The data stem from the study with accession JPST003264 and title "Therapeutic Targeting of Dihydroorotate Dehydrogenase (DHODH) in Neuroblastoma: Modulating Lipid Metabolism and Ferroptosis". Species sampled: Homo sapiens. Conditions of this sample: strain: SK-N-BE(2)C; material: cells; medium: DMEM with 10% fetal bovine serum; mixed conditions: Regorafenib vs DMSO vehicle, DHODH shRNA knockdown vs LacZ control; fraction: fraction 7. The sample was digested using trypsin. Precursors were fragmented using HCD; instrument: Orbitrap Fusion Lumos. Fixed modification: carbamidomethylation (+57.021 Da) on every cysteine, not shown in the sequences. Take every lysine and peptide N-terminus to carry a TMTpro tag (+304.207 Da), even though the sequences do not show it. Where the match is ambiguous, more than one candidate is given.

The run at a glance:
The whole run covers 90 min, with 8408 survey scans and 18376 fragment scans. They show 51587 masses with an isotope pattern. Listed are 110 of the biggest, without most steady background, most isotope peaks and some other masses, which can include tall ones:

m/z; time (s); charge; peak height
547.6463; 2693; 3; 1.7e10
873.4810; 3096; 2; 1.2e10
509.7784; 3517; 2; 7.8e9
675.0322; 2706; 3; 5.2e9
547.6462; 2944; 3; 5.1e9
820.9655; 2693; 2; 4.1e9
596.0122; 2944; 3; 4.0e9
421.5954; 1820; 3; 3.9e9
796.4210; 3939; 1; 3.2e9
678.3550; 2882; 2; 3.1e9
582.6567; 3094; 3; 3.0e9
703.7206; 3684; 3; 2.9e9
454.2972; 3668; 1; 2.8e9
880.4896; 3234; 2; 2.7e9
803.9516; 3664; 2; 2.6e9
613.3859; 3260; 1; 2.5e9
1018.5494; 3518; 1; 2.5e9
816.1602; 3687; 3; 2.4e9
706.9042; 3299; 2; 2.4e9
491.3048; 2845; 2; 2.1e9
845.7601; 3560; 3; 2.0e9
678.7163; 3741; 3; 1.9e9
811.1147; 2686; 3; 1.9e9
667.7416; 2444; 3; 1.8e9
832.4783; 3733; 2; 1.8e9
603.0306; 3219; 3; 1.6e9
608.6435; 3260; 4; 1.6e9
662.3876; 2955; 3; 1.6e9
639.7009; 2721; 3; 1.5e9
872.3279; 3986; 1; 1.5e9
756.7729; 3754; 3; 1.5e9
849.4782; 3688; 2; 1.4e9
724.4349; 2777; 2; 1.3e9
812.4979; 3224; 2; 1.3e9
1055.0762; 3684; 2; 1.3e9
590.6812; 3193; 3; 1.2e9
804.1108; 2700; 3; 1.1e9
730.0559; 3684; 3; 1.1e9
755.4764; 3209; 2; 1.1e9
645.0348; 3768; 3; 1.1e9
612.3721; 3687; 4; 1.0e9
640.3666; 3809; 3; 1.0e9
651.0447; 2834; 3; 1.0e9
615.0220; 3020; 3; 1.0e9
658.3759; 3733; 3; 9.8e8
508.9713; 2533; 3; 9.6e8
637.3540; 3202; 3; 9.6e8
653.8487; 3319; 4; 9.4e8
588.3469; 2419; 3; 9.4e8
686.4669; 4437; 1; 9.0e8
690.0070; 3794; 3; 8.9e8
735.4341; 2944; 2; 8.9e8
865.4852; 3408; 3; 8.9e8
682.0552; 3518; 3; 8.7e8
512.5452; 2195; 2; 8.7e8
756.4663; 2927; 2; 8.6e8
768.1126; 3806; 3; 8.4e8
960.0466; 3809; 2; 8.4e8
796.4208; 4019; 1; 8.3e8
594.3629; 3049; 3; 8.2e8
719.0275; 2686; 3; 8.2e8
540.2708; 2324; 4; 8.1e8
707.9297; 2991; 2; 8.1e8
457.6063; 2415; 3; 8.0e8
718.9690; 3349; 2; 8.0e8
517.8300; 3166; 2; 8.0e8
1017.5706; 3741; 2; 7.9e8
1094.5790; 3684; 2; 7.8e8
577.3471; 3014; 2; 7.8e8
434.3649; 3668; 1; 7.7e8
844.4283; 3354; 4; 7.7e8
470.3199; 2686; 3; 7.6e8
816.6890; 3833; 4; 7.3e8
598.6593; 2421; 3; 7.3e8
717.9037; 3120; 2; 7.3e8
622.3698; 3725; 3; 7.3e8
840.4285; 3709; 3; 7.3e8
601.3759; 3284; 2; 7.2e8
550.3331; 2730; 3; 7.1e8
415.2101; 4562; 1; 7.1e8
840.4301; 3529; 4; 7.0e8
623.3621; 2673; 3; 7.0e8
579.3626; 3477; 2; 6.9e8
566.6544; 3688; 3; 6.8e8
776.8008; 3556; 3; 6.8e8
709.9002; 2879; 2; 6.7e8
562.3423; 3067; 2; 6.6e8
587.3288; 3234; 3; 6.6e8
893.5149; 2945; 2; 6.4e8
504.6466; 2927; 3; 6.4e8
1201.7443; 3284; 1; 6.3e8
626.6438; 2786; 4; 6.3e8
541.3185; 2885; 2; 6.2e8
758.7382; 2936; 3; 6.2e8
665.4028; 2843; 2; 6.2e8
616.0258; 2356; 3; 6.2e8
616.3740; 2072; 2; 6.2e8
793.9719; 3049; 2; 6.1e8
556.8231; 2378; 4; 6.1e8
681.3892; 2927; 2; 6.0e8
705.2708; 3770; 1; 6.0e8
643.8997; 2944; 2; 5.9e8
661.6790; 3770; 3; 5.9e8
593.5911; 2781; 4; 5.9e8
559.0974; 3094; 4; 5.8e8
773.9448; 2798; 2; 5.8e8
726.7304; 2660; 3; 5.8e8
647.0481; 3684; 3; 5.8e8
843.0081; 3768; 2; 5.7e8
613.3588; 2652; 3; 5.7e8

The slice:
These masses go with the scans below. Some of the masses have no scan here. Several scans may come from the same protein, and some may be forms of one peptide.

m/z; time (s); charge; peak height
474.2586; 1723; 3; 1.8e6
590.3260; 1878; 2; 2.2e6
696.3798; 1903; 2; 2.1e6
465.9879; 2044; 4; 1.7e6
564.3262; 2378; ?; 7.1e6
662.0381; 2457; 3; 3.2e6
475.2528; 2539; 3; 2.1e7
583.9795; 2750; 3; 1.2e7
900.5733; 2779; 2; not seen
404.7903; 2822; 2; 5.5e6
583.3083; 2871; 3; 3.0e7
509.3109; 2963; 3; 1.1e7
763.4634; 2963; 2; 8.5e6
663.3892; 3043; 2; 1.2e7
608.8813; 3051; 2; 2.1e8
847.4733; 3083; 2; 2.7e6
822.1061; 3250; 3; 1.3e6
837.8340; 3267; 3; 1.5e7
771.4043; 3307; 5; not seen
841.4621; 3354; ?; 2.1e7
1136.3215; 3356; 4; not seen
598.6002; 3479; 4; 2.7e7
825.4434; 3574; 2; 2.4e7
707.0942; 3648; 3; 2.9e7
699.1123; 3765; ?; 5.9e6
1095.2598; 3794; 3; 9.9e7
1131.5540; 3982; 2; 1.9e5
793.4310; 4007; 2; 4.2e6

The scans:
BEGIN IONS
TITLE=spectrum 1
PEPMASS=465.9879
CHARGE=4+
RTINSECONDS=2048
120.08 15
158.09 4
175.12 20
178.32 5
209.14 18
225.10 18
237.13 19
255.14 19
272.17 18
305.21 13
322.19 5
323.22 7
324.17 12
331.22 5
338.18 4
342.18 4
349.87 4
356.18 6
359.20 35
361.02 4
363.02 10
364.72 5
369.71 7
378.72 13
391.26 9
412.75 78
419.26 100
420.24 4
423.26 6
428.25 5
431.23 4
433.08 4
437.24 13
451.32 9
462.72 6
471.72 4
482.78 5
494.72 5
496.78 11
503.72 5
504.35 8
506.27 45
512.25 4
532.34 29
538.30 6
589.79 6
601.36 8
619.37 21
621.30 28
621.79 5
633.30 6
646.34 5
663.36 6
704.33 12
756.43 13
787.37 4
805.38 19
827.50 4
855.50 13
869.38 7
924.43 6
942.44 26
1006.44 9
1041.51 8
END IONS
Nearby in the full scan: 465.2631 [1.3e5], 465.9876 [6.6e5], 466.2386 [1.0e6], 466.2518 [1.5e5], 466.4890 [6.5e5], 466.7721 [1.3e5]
Possible peptides:
- NISHVHTM(+15.99)DFSPR [99%]
Identified fragments: immonium F at 120.08, y1-NH3 at 158.09, y1 at 175.12, int. HV-CO at 209.14, int. SH at 225.10, int. HV at 237.13, y2-NH3 at 255.14, y2 at 272.17, whole tag at 305.21, int. SHV at 324.17, int. ISH at 338.18, y3-NH3 at 342.18, y3 at 359.20, b4-H2O^2 at 369.71, b4^2 at 378.72, a1 at 391.26, b1 at 419.26, b5^2 at 428.25, y8-CH4SO^2 at 471.72, y8-H2O^2 at 494.72, b6^2 at 496.78, y8^2 at 503.72, a2 at 504.35, y4 at 506.27, b2 at 532.34, b7-H2O^2 at 538.30, y10-CH4SO^2 at 589.79, b3-H2O at 601.36, b3 at 619.37, y5 at 621.30, y10^2 at 621.79, y6-CH4SO at 704.33, b4 at 756.43, y7-CH4SO at 805.38, a5 at 827.50, b5 at 855.50, y7 at 869.38, y8-CH4SO at 942.44, y8 at 1006.44, y9-CH4SO at 1041.51

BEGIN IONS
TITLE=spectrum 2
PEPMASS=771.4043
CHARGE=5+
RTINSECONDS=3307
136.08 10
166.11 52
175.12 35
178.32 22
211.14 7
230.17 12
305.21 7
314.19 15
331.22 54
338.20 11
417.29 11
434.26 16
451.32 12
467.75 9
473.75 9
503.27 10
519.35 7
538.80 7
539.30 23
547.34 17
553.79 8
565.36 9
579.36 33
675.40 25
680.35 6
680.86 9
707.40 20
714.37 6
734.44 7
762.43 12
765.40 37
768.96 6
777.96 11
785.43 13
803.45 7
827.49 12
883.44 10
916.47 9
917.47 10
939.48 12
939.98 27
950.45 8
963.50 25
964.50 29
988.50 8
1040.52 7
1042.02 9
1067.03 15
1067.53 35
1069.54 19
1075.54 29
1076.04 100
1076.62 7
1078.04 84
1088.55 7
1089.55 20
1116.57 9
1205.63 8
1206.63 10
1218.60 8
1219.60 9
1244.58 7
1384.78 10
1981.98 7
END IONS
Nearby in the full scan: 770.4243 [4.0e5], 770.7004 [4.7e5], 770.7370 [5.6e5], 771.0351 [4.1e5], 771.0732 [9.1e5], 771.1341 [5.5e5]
Possible peptides: unknown
Part of the spectrum fits: EIQSSNLETAMSVIGDRR, 3+, precursor 770.74. Ions: y1 at 175.12, y2 at 331.22, y4 at 503.27, b2 at 547.34, b3 at 675.40, b4 at 762.43, b6 at 963.50, b8 at 1205.63

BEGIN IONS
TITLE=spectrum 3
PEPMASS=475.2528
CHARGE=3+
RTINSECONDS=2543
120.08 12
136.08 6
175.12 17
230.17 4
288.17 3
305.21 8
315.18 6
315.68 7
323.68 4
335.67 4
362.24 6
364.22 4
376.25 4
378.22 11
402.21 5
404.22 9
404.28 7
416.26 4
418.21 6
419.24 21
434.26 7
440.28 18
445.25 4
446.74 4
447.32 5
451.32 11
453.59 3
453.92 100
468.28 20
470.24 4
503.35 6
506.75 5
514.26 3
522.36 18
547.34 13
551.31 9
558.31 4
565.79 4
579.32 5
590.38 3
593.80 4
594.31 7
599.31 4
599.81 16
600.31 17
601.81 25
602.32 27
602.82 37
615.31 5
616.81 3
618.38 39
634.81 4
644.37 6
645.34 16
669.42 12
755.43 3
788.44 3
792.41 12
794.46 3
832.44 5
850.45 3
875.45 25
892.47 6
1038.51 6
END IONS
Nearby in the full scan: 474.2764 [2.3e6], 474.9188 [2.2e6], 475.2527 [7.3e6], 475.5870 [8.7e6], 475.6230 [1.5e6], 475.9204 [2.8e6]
Possible peptides:
- YM(+15.99)FSRPFR [99%]
Identified fragments: immonium F at 120.08, immonium Y at 136.08, y1 at 175.12, y4^2 at 288.17, whole tag at 305.21, y3-NH3 at 402.21, y3 at 419.24, a1 at 440.28, parent-CH4SO^3 at 453.92, b1 at 468.28, b2-CH4SO at 551.31, y4-NH3 at 558.31, b2 at 615.31, y5-NH3 at 645.34, y6-NH3 at 792.41, y7-CH4SO at 892.47

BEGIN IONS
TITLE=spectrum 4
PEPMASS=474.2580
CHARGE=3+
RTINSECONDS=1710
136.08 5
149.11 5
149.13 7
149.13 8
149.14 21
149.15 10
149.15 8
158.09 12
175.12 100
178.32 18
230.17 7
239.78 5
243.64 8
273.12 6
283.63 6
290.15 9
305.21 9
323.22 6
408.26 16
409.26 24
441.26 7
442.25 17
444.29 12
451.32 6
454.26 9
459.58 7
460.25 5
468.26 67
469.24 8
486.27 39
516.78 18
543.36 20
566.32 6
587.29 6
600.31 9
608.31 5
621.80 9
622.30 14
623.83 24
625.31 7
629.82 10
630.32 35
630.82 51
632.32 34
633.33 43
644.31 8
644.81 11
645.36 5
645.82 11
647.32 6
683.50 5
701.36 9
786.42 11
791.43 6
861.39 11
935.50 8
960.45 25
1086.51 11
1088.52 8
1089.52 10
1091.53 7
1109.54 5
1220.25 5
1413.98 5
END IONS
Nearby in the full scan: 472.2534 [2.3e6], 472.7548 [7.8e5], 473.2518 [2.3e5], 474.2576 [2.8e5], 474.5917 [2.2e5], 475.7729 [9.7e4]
Possible peptides:
- RVCTNPVDR [99%]
Identified fragments: y1-NH3 at 158.09, y1 at 175.12, y4^2 at 243.64, y2-NH3 at 273.12, y2 at 290.15, whole tag at 305.21, b5^2 at 468.26, y4-NH3 at 469.24, y4 at 486.27, b6^2 at 516.78, b2-NH3 at 543.36, b7^2 at 566.32, y5 at 600.31, b8^2 at 623.83, y6 at 701.36, y7 at 861.39, b5 at 935.50, y8 at 960.45

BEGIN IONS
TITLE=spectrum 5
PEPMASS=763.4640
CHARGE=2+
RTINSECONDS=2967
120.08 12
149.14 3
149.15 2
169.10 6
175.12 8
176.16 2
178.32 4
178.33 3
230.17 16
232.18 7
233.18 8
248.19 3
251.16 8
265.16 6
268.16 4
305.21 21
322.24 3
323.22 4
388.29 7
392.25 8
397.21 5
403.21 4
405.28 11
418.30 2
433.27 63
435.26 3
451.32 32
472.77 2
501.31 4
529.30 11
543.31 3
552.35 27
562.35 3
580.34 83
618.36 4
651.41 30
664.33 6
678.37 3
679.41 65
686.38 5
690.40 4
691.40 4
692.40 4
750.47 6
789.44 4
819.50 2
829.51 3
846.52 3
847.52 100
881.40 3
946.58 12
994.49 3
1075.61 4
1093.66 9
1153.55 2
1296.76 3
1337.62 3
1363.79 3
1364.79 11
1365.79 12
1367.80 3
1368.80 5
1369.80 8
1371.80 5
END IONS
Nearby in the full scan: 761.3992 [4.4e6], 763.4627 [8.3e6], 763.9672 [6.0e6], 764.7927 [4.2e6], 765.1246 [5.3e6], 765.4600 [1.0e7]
Possible peptides:
- QFVPAVEK [99%]
Identified fragments: immonium F at 120.08, int. PA at 169.10, int. VPA at 268.16, whole tag at 305.21, int. PAVE at 397.21, a1 at 405.28, b1 at 433.27, y1 at 451.32, a2 at 552.35, y2-H2O at 562.35, b2 at 580.34, a3 at 651.41, b3 at 679.41, y4 at 750.47, y5-H2O at 829.51, y5 at 847.52, b7 at 1075.61, y7 at 1093.66

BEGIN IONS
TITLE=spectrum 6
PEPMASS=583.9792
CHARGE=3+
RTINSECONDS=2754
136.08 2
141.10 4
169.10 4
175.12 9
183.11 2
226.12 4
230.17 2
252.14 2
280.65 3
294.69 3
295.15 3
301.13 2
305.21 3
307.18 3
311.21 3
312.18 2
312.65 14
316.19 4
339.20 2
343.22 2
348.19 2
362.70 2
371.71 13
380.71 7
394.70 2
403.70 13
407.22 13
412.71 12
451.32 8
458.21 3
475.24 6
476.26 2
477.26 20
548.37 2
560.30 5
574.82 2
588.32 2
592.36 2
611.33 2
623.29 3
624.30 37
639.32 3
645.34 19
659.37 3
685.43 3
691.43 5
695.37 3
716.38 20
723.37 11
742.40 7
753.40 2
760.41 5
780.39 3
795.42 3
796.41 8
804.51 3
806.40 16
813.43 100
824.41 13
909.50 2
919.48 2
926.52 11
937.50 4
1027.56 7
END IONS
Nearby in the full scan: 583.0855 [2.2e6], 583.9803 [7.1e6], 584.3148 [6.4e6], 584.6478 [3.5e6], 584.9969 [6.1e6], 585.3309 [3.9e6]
Possible peptides:
- GDM(+15.99)VTLPAGIYHR [99%]
Identified fragments: immonium Y at 136.08, int. PA-CO at 141.10, int. PA at 169.10, y1 at 175.12, int. PAG at 226.12, y2-NH3 at 295.15, int. YH at 301.13, whole tag at 305.21, y2 at 312.18, int. LPAG at 339.20, y7^2 at 407.22, y3-NH3 at 458.21, y3 at 475.24, b2 at 477.26, b3-CH4SO at 560.30, y4 at 588.32, b3 at 624.30, int. PAGIYH at 639.32, y5 at 645.34, b4-CH4SO at 659.37, a4 at 695.37, y6 at 716.38, b4 at 723.37, b5-CH4SO at 760.41, y7-NH3 at 796.41, b5-H2O at 806.40, y7 at 813.43, b5 at 824.41, y8-NH3 at 909.50, b6-H2O at 919.48, y8 at 926.52, b6 at 937.50, y9 at 1027.56

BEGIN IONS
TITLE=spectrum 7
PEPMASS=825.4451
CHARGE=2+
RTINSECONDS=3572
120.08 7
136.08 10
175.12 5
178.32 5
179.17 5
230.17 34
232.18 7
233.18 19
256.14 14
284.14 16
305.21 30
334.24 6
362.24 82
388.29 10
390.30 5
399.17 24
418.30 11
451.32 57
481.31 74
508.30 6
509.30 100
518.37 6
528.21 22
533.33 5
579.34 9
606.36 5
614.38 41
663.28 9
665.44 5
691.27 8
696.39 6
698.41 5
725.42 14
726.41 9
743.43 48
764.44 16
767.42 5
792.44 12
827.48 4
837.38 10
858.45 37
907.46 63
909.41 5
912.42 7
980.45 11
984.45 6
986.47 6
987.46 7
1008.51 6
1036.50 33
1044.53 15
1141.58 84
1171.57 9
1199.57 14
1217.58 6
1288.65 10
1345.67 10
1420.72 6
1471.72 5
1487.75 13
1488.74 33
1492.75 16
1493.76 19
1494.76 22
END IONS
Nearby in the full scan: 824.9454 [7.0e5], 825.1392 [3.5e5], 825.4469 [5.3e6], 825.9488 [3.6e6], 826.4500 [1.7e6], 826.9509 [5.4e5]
Possible peptides:
- GFPWDEYK [99%]
Identified fragments: immonium F at 120.08, immonium Y at 136.08, int. PW-CO at 256.14, int. PW at 284.14, whole tag at 305.21, a1 at 334.24, b1 at 362.24, int. PWD at 399.17, y1 at 451.32, a2 at 481.31, b2 at 509.30, int. PWDE at 528.21, b3 at 606.36, y2 at 614.38, int. PWDEY at 691.27, y3-H2O at 725.42, y3 at 743.43, a4 at 764.44, b4 at 792.44, y4 at 858.45, b5 at 907.46, a6 at 1008.51, b6 at 1036.50, y5 at 1044.53, y6 at 1141.58, a7 at 1171.57, b7 at 1199.57, y7 at 1288.65

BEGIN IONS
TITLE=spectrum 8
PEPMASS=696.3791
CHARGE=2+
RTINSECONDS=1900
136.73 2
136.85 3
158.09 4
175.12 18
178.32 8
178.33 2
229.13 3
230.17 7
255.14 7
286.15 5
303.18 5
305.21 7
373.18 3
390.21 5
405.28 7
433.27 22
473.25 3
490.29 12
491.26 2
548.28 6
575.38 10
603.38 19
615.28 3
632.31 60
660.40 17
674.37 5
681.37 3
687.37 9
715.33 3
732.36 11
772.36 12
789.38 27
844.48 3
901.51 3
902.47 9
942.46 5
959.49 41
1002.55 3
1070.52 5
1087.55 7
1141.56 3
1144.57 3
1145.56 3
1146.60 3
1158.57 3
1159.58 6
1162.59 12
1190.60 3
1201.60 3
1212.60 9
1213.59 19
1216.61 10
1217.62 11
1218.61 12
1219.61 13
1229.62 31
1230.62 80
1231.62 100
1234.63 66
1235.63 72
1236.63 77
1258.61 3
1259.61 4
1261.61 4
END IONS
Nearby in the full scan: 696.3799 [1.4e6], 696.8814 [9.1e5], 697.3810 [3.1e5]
Possible peptides:
- QGLGPSGTSGAR [99%]
Identified fragments: y1-NH3 at 158.09, y1 at 175.12, y2-NH3 at 229.13, y3-NH3 at 286.15, y3 at 303.18, whole tag at 305.21, y4-NH3 at 373.18, y4 at 390.21, a1 at 405.28, b1 at 433.27, y5-H2O at 473.25, b2 at 490.29, y5 at 491.26, y6 at 548.28, a3 at 575.38, b3 at 603.38, b4 at 660.40, parent-H2O^2 at 687.37, y8-NH3 at 715.33, y8 at 732.36, y9-NH3 at 772.36, y9 at 789.38, b6 at 844.48, b7 at 901.51, y10 at 902.47, y11-NH3 at 942.46, y11 at 959.49, b8 at 1002.55, b10 at 1146.60

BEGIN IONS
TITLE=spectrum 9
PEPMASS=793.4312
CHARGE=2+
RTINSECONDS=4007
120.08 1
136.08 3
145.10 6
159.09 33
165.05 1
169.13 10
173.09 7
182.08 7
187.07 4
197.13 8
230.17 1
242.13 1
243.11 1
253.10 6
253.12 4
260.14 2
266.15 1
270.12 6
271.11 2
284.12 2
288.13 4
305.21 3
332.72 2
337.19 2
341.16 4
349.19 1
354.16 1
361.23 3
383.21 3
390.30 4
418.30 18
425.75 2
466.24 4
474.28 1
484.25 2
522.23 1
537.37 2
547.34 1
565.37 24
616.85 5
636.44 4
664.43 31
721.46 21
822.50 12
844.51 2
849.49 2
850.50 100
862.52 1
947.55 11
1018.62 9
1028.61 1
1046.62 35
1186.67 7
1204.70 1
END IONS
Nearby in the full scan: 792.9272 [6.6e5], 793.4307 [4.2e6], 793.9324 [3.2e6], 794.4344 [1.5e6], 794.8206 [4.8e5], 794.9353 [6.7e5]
Possible peptides:
- LFVGEPVWTAY [99%]
Identified fragments: immonium F at 120.08, immonium Y at 136.08, int. TA-CO at 145.10, immonium W at 159.09, int. PV-CO at 169.13, int. TA at 173.09, y1 at 182.08, int. GE at 187.07, int. PV at 197.13, y2 at 253.12, int. WT-CO at 260.14, int. WT-H2O at 270.12, int. GEP at 284.12, int. WT at 288.13, whole tag at 305.21, y3 at 354.16, int. PVW at 383.21, a1 at 390.30, b1 at 418.30, int. PVWT at 484.25, y4-H2O at 522.23, a2 at 537.37, b2 at 565.37, a3 at 636.44, b3 at 664.43, b4 at 721.46, a5 at 822.50, b5 at 850.50, b6 at 947.55, a7 at 1018.62, b7-H2O at 1028.61, b7 at 1046.62

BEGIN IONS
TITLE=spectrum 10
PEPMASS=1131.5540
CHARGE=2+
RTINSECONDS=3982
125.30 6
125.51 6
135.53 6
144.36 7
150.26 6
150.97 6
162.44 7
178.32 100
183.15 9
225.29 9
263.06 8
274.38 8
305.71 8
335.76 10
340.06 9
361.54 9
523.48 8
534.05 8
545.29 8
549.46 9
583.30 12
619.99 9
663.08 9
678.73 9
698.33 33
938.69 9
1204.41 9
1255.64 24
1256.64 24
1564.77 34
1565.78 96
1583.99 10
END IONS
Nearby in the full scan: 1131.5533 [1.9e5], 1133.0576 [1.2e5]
Possible peptides:
- YDDPPDWQEILTYFR [60%]
Identified fragments: b2 at 583.30, b3 at 698.33, y9 at 1255.64, y9 isotope at 1256.64, y12 at 1564.77

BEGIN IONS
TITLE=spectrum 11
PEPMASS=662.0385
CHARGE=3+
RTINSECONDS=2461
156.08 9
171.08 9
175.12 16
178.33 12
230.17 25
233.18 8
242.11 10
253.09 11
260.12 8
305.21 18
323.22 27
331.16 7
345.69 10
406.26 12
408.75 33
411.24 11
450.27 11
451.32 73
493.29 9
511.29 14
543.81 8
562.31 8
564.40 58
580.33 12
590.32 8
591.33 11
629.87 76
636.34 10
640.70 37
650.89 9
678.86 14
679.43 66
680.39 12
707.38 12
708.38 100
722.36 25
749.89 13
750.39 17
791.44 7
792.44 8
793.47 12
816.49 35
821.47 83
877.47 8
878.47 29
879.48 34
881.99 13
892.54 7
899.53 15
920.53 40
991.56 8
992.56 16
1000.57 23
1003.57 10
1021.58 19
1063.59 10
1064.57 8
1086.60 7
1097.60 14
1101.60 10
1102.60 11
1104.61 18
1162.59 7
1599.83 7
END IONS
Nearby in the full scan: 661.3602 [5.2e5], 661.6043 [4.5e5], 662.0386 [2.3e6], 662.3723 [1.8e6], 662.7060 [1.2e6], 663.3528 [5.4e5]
Possible peptides:
- TSSQLVTM(+15.99)HDLK [99%]
Identified fragments: int. HD at 253.09, whole tag at 305.21, b1 at 406.26, y4^2 at 408.75, y1 at 451.32, b2 at 493.29, b3-H2O at 562.31, y2 at 564.40, b3 at 580.33, parent-CH4SO^3 at 640.70, y3 at 679.43, a4 at 680.39, b4 at 708.38, a5 at 793.47, y4 at 816.49, b5 at 821.47, a6 at 892.54, y5-CH4SO at 899.53, b6 at 920.53, y6-CH4SO at 1000.57, b7-H2O at 1003.57, b7 at 1021.58, y6 at 1064.57, b8-CH4SO at 1104.61

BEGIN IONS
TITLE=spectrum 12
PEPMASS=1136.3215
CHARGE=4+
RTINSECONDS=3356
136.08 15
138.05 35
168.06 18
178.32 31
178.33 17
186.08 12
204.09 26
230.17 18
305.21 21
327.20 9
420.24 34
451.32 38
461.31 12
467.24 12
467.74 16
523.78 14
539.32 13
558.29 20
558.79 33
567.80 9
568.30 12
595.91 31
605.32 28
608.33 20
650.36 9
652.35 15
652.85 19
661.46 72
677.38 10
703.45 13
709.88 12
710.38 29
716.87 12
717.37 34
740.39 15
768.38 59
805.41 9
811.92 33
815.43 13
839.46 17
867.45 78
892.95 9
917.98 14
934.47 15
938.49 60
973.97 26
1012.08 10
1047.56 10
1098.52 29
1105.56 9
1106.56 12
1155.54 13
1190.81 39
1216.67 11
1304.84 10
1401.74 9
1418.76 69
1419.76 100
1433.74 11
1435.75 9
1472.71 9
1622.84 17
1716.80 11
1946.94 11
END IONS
Possible peptides:
- N(+0.98)GQYVACGSNCGVVNIYNQDSCLQETNPKPIK isolated at M+1 [90%]
Identified fragments: immonium Y at 136.08, whole tag at 305.21, int. VNI at 327.20, b1 at 420.24, y1 at 451.32, y5^2 at 595.91, b3 at 605.32, y3 at 661.46, y7^2 at 703.45, a4 at 740.39, b4 at 768.38, a5 at 839.46, b5 at 867.45, b6 at 938.49, y12^2 at 1012.08, b7 at 1098.52, b8 at 1155.54, y5 at 1190.81, y6 at 1304.84

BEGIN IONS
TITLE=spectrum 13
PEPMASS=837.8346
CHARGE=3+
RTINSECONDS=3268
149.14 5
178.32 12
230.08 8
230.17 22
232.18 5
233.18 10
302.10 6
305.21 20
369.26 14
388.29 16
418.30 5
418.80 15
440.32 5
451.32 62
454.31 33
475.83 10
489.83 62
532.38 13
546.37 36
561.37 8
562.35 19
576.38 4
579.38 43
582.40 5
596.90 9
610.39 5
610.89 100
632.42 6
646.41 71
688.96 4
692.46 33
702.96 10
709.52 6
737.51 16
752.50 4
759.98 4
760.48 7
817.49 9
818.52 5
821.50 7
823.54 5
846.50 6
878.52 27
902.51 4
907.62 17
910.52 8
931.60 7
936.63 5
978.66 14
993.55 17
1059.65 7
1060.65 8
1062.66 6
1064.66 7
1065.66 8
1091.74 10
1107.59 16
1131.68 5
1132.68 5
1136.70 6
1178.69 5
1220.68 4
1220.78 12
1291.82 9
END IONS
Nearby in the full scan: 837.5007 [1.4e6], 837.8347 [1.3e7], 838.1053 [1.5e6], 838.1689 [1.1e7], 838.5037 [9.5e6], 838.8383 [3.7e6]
Possible peptides:
- KVAAIEALNDGELQK [99%]
Identified fragments: int. ND at 230.08, int. DGE at 302.10, whole tag at 305.21, b1^2 at 369.26, b2^2 at 418.80, y1 at 451.32, b3^2 at 454.31, b4^2 at 489.83, b5^2 at 546.37, y2-H2O at 561.37, y2-NH3 at 562.35, y2 at 579.38, b6^2 at 610.89, b7^2 at 646.41, y3 at 692.46, b8^2 at 702.96, a1 at 709.52, b1 at 737.51, b9^2 at 759.98, b9^2 isotope at 760.48, b10^2 at 817.49, y4 at 821.50, y5 at 878.52, b3 at 907.62, b12^2 at 910.52, b4 at 978.66, y6 at 993.55, b5 at 1091.74, y7 at 1107.59, y8 at 1220.68, b6 at 1220.78, b7 at 1291.82

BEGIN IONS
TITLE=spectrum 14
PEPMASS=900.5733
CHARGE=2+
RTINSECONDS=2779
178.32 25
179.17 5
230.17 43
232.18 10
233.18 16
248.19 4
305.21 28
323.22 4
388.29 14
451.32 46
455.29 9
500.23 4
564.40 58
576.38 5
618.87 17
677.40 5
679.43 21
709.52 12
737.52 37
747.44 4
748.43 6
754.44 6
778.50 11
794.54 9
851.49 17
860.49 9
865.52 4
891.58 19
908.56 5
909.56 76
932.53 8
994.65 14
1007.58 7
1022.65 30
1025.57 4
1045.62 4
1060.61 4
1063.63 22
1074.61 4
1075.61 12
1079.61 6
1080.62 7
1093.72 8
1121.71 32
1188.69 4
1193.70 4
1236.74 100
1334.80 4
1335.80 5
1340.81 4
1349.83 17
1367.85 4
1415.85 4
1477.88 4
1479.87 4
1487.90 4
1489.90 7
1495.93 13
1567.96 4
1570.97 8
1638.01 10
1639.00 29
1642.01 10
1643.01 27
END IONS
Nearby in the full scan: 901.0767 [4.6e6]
Possible peptides:
- KGDIVDIK [99%]
Identified fragments: whole tag at 305.21, y1 at 451.32, y2 at 564.40, b6^2 at 618.87, y3 at 679.43, a1 at 709.52, b1 at 737.52, y4 at 778.50, b2 at 794.54, y5 at 891.58, b3 at 909.56, a4 at 994.65, b4 at 1022.65, y7-H2O at 1045.62, y7 at 1063.63, a5 at 1093.72, b5 at 1121.71, b6 at 1236.74, b7 at 1349.83

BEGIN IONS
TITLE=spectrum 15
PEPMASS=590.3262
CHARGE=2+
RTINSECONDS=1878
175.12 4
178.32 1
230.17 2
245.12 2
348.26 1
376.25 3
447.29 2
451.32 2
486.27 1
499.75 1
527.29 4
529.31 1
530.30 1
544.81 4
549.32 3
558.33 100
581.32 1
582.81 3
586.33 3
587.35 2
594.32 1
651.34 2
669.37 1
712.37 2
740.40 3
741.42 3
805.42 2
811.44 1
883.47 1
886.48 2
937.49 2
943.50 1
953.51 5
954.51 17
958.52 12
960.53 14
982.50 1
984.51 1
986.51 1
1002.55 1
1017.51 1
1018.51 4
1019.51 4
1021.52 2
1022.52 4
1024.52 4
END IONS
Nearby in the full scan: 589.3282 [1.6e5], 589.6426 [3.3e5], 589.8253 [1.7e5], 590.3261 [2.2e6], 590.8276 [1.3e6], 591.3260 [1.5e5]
Possible peptides:
- AAM(+15.99)GPGISR [90%]
Identified fragments: y1 at 175.12, y2-NH3 at 245.12, a1 at 348.26, b1 at 376.25, b2 at 447.29, y5 at 529.31, parent-CH4SO^2 at 558.33, parent-H2O^2 at 581.32, y6 at 586.33, b4-CH4SO at 587.35, b3 at 594.32, b4 at 651.34, y7-CH4SO at 669.37, y8-CH4SO at 740.40, b6-CH4SO at 741.42, b6 at 805.42

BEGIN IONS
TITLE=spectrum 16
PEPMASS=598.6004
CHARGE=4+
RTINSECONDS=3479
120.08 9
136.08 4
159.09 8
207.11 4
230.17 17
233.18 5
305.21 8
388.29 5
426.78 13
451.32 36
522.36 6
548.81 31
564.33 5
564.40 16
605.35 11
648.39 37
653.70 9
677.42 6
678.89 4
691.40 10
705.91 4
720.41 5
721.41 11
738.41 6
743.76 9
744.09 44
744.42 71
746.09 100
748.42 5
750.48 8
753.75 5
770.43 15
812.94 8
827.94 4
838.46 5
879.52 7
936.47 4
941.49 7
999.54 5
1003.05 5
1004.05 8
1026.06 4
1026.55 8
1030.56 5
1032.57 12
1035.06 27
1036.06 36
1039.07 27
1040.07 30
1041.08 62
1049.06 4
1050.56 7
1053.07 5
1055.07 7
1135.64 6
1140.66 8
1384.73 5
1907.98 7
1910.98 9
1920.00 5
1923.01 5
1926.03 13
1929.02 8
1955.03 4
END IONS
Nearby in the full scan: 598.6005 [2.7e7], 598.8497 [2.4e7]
Possible peptides:
- KDEDLFREWLK [99%]
Identified fragments: immonium F at 120.08, immonium W at 159.09, whole tag at 305.21, b2^2 at 426.78, y1 at 451.32, b4^2 at 548.81, y2 at 564.40, b5^2 at 605.35, y7^2 at 648.39, b6^2 at 678.89, y8^2 at 705.91, b7-NH3^2 at 748.42, y3 at 750.48, y9^2 at 770.43, b8-NH3^2 at 812.94, y10^2 at 827.94, y4 at 879.52

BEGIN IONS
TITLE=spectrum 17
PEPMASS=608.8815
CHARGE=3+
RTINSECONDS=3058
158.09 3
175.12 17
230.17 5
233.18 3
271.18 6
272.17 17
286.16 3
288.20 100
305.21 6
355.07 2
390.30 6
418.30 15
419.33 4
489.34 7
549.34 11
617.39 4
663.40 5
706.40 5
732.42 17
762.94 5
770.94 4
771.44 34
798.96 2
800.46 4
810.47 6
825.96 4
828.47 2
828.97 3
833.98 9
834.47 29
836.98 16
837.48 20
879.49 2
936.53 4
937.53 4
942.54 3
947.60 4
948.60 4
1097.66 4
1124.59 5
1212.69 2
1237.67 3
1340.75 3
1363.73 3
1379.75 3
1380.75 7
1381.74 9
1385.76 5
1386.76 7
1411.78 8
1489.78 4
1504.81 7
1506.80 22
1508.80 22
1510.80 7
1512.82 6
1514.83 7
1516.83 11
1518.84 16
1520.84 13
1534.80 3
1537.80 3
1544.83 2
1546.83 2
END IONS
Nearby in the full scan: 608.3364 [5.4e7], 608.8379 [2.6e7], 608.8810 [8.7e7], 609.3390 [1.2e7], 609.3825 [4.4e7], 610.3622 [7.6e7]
Possible peptides: no peptide assigned

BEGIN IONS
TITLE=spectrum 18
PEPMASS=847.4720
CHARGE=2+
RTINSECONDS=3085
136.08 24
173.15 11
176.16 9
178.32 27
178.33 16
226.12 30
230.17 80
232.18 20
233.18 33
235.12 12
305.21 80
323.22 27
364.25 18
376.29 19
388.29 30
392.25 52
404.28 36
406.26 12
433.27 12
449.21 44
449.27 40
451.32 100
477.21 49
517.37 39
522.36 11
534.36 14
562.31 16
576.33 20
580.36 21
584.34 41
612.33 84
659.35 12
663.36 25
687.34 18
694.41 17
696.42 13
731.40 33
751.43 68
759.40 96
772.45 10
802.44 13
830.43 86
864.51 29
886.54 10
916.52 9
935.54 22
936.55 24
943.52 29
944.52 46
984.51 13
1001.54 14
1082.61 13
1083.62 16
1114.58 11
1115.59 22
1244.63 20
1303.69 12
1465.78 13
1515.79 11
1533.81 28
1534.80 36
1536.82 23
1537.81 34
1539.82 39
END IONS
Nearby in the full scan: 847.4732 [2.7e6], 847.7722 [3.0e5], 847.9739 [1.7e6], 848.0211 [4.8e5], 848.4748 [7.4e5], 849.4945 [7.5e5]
Possible peptides:
- SGYFALGNEK [99%]
Identified fragments: immonium Y at 136.08, whole tag at 305.21, a1 at 364.25, b1 at 392.25, b2 at 449.27, y1 at 451.32, y2 at 580.36, a3 at 584.34, b3 at 612.33, y3 at 694.41, a4 at 731.40, y4 at 751.43, b4 at 759.40, a5 at 802.44, b5 at 830.43, y5 at 864.51, y6 at 935.54, y6 isotope at 936.55, b6 at 943.52, y7 at 1082.61, y7 isotope at 1083.62, b8 at 1114.58

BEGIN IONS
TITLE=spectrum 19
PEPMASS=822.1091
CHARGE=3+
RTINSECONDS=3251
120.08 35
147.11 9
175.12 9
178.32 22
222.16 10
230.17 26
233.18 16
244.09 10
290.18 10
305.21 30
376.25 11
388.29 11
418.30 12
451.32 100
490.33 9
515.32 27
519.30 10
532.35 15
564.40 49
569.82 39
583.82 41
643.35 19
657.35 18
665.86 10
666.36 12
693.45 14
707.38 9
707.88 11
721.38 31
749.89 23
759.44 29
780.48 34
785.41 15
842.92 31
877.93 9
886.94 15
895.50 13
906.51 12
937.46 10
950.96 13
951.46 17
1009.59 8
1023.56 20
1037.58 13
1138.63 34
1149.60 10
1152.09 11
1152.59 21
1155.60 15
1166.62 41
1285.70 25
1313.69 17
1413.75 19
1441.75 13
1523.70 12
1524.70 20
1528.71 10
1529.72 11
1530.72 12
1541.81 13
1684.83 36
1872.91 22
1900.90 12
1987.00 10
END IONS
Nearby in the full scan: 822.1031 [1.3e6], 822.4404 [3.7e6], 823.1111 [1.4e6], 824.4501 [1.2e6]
Possible peptides:
- ARPFFNEFQGADSEIK [99%]
Identified fragments: immonium F at 120.08, int. NE at 244.09, whole tag at 305.21, b1 at 376.25, y1 at 451.32, b2-NH3 at 515.32, b6^2 at 519.30, b2 at 532.35, y2 at 564.40, b7^2 at 583.82, b8^2 at 657.35, y3 at 693.45, b9^2 at 721.38, b10^2 at 749.89, b4-NH3 at 759.44, y4 at 780.48, b11^2 at 785.41, b12^2 at 842.92, y5 at 895.50, b5-NH3 at 906.51, b14^2 at 950.96, b14^2 isotope at 951.46, a6 at 1009.59, y7 at 1023.56, b6 at 1037.58, a7 at 1138.63, b7-NH3 at 1149.60, b7 at 1166.62, a8 at 1285.70, b8 at 1313.69, a9 at 1413.75, b9 at 1441.75, b12 at 1684.83, a14 at 1872.91, b14 at 1900.90

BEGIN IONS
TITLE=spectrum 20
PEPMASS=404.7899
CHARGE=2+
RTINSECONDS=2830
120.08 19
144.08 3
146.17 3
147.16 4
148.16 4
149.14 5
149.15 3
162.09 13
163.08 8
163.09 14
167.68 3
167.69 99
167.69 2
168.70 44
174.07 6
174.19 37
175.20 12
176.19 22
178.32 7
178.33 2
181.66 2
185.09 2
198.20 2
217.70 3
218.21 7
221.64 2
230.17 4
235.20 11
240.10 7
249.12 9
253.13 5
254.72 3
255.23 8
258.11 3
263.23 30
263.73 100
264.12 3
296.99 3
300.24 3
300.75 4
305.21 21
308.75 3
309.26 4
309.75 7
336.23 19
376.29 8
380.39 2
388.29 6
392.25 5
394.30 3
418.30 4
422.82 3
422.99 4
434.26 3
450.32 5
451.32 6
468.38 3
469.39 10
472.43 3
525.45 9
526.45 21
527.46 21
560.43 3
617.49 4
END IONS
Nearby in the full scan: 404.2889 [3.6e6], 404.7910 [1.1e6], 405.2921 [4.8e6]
Possible peptides: no peptide assigned

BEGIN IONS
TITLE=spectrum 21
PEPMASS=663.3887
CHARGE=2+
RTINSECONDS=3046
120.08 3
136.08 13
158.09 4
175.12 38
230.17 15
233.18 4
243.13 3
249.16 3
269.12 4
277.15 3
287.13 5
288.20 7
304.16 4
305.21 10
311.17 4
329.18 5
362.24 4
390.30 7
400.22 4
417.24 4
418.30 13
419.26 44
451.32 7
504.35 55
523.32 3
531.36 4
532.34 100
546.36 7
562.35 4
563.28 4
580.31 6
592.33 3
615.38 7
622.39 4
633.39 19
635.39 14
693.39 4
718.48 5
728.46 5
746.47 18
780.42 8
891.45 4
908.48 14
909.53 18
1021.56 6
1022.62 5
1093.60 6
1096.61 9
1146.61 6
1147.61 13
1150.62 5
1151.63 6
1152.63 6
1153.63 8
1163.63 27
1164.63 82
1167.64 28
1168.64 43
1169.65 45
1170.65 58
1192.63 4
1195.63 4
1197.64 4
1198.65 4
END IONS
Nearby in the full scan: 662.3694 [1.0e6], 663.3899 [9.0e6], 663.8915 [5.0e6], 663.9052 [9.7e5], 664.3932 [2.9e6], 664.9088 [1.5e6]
Possible peptides:
- IQSIYLER [99%]
Identified fragments: immonium Y at 136.08, y1-NH3 at 158.09, y1 at 175.12, y2-NH3 at 287.13, y2 at 304.16, whole tag at 305.21, int. QSI-H2O at 311.17, int. QSI at 329.18, a1 at 390.30, y3-NH3 at 400.22, y3 at 417.24, b1 at 418.30, b2 at 546.36, y4-NH3 at 563.28, y4 at 580.31, b3-H2O at 615.38, b3 at 633.39, y5 at 693.39, a4 at 718.48, b4-H2O at 728.46, b4 at 746.47, y6 at 780.42, y7-NH3 at 891.45, y7 at 908.48, b5 at 909.53, b6 at 1022.62

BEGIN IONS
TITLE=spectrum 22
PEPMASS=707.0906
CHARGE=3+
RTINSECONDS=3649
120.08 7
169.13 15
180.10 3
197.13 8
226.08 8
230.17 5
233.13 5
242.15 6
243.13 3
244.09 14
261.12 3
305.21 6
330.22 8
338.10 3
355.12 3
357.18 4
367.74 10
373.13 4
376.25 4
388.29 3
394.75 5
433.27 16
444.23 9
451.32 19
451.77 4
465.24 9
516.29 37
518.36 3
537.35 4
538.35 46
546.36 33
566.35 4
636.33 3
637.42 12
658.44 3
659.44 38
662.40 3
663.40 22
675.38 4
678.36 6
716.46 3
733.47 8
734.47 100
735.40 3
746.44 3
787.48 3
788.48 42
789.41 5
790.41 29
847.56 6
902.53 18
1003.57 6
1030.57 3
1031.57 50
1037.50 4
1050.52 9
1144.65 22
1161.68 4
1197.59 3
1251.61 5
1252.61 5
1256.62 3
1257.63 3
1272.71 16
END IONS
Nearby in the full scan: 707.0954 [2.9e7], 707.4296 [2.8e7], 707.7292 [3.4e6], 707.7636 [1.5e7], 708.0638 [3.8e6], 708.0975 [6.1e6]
Possible peptides:
- QILENELQIPVSK [99%]
Identified fragments: int. PV-CO at 169.13, int. PV at 197.13, int. EN-H2O at 226.08, int. LQ at 242.15, int. LE at 243.13, int. EN at 244.09, whole tag at 305.21, int. ENE-H2O at 355.12, int. LEN at 357.18, y4^2 at 367.74, int. ENE at 373.13, b1 at 433.27, y1 at 451.32, a2 at 518.36, y2 at 538.35, b2 at 546.36, y3 at 637.42, b3 at 659.44, y4-H2O at 716.46, y4 at 734.47, b4 at 788.48, y5 at 847.56, b5 at 902.53, a6 at 1003.57, b6 at 1031.57, b7 at 1144.65, b8 at 1272.71

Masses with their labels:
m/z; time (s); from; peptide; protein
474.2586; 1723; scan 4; RVCTNPVDR; GTF3C5
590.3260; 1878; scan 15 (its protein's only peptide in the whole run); AAM(+15.99)GPGISR; PGM2 (rests on one peptide)
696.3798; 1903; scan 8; QGLGPSGTSGAR; GTF3C5
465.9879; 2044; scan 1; NISHVHTM(+15.99)DFSPR; UTP18
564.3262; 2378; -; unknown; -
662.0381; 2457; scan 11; TSSQLVTM(+15.99)HDLK; GTF3C5
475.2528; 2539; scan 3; YM(+15.99)FSRPFR; RPL21
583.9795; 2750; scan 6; GDM(+15.99)VTLPAGIYHR; ADI1
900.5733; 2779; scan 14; KGDIVDIK; RPL21
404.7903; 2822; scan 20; unknown; -
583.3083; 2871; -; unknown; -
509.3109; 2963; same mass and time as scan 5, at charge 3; QFVPAVEK; GFM1
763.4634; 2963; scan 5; QFVPAVEK; GFM1
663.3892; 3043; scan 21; IQSIYLER; UTP18
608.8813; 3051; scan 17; unknown; -
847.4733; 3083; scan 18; SGYFALGNEK; UTP18
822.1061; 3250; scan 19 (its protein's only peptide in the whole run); ARPFFNEFQGADSEIK; ROBO1 (rests on one peptide)
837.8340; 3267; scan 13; KVAAIEALNDGELQK; ST13P4 (or a close relative)
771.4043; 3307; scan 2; unknown; -
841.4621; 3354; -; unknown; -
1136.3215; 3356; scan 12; N(+0.98)GQYVACGSNCGVVNIYNQDSCLQETNPKPIK isolated at M+1; UTP18
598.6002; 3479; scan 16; KDEDLFREWLK; BANF1
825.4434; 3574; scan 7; GFPWDEYK; FAF1
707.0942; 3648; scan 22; QILENELQIPVSK; FAF1
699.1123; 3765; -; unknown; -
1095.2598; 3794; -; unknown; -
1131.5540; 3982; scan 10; YDDPPDWQEILTYFR (uncertain); ABCE1, if the peptide is right
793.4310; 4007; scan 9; LFVGEPVWTAY; ADI1

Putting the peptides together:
- Scans 1, 12, 18 and 21: 4 peptides of U3 small nucleolar RNA-associated protein 18 homolog (UTP18, Q9Y5J1). These scans cover residues 288-295, 436-467 and 520-542 of its 556 residues.
- Scans 3 and 14: 2 peptides of Large ribosomal subunit protein eL21 (RPL21, P46778). These scans cover residues 13-20 and 36-43 of its 160 residues.
- Scans 4, 8 and 11: 3 peptides of General transcription factor 3C polypeptide 5 (GTF3C5, Q9Y5Q8). These scans cover residues 240-248 and 356-379 of its 519 residues.
- Scans 6 and 9: 2 peptides of Acireductone dioxygenase (ADI1, Q9BV57). These scans cover residues 122-134 and 148-158 of its 179 residues.
- Scans 7 and 22: 2 peptides of FAS-associated factor 1 (FAF1, Q9UNN5). These scans cover residues 127-139 and 607-614 of its 650 residues.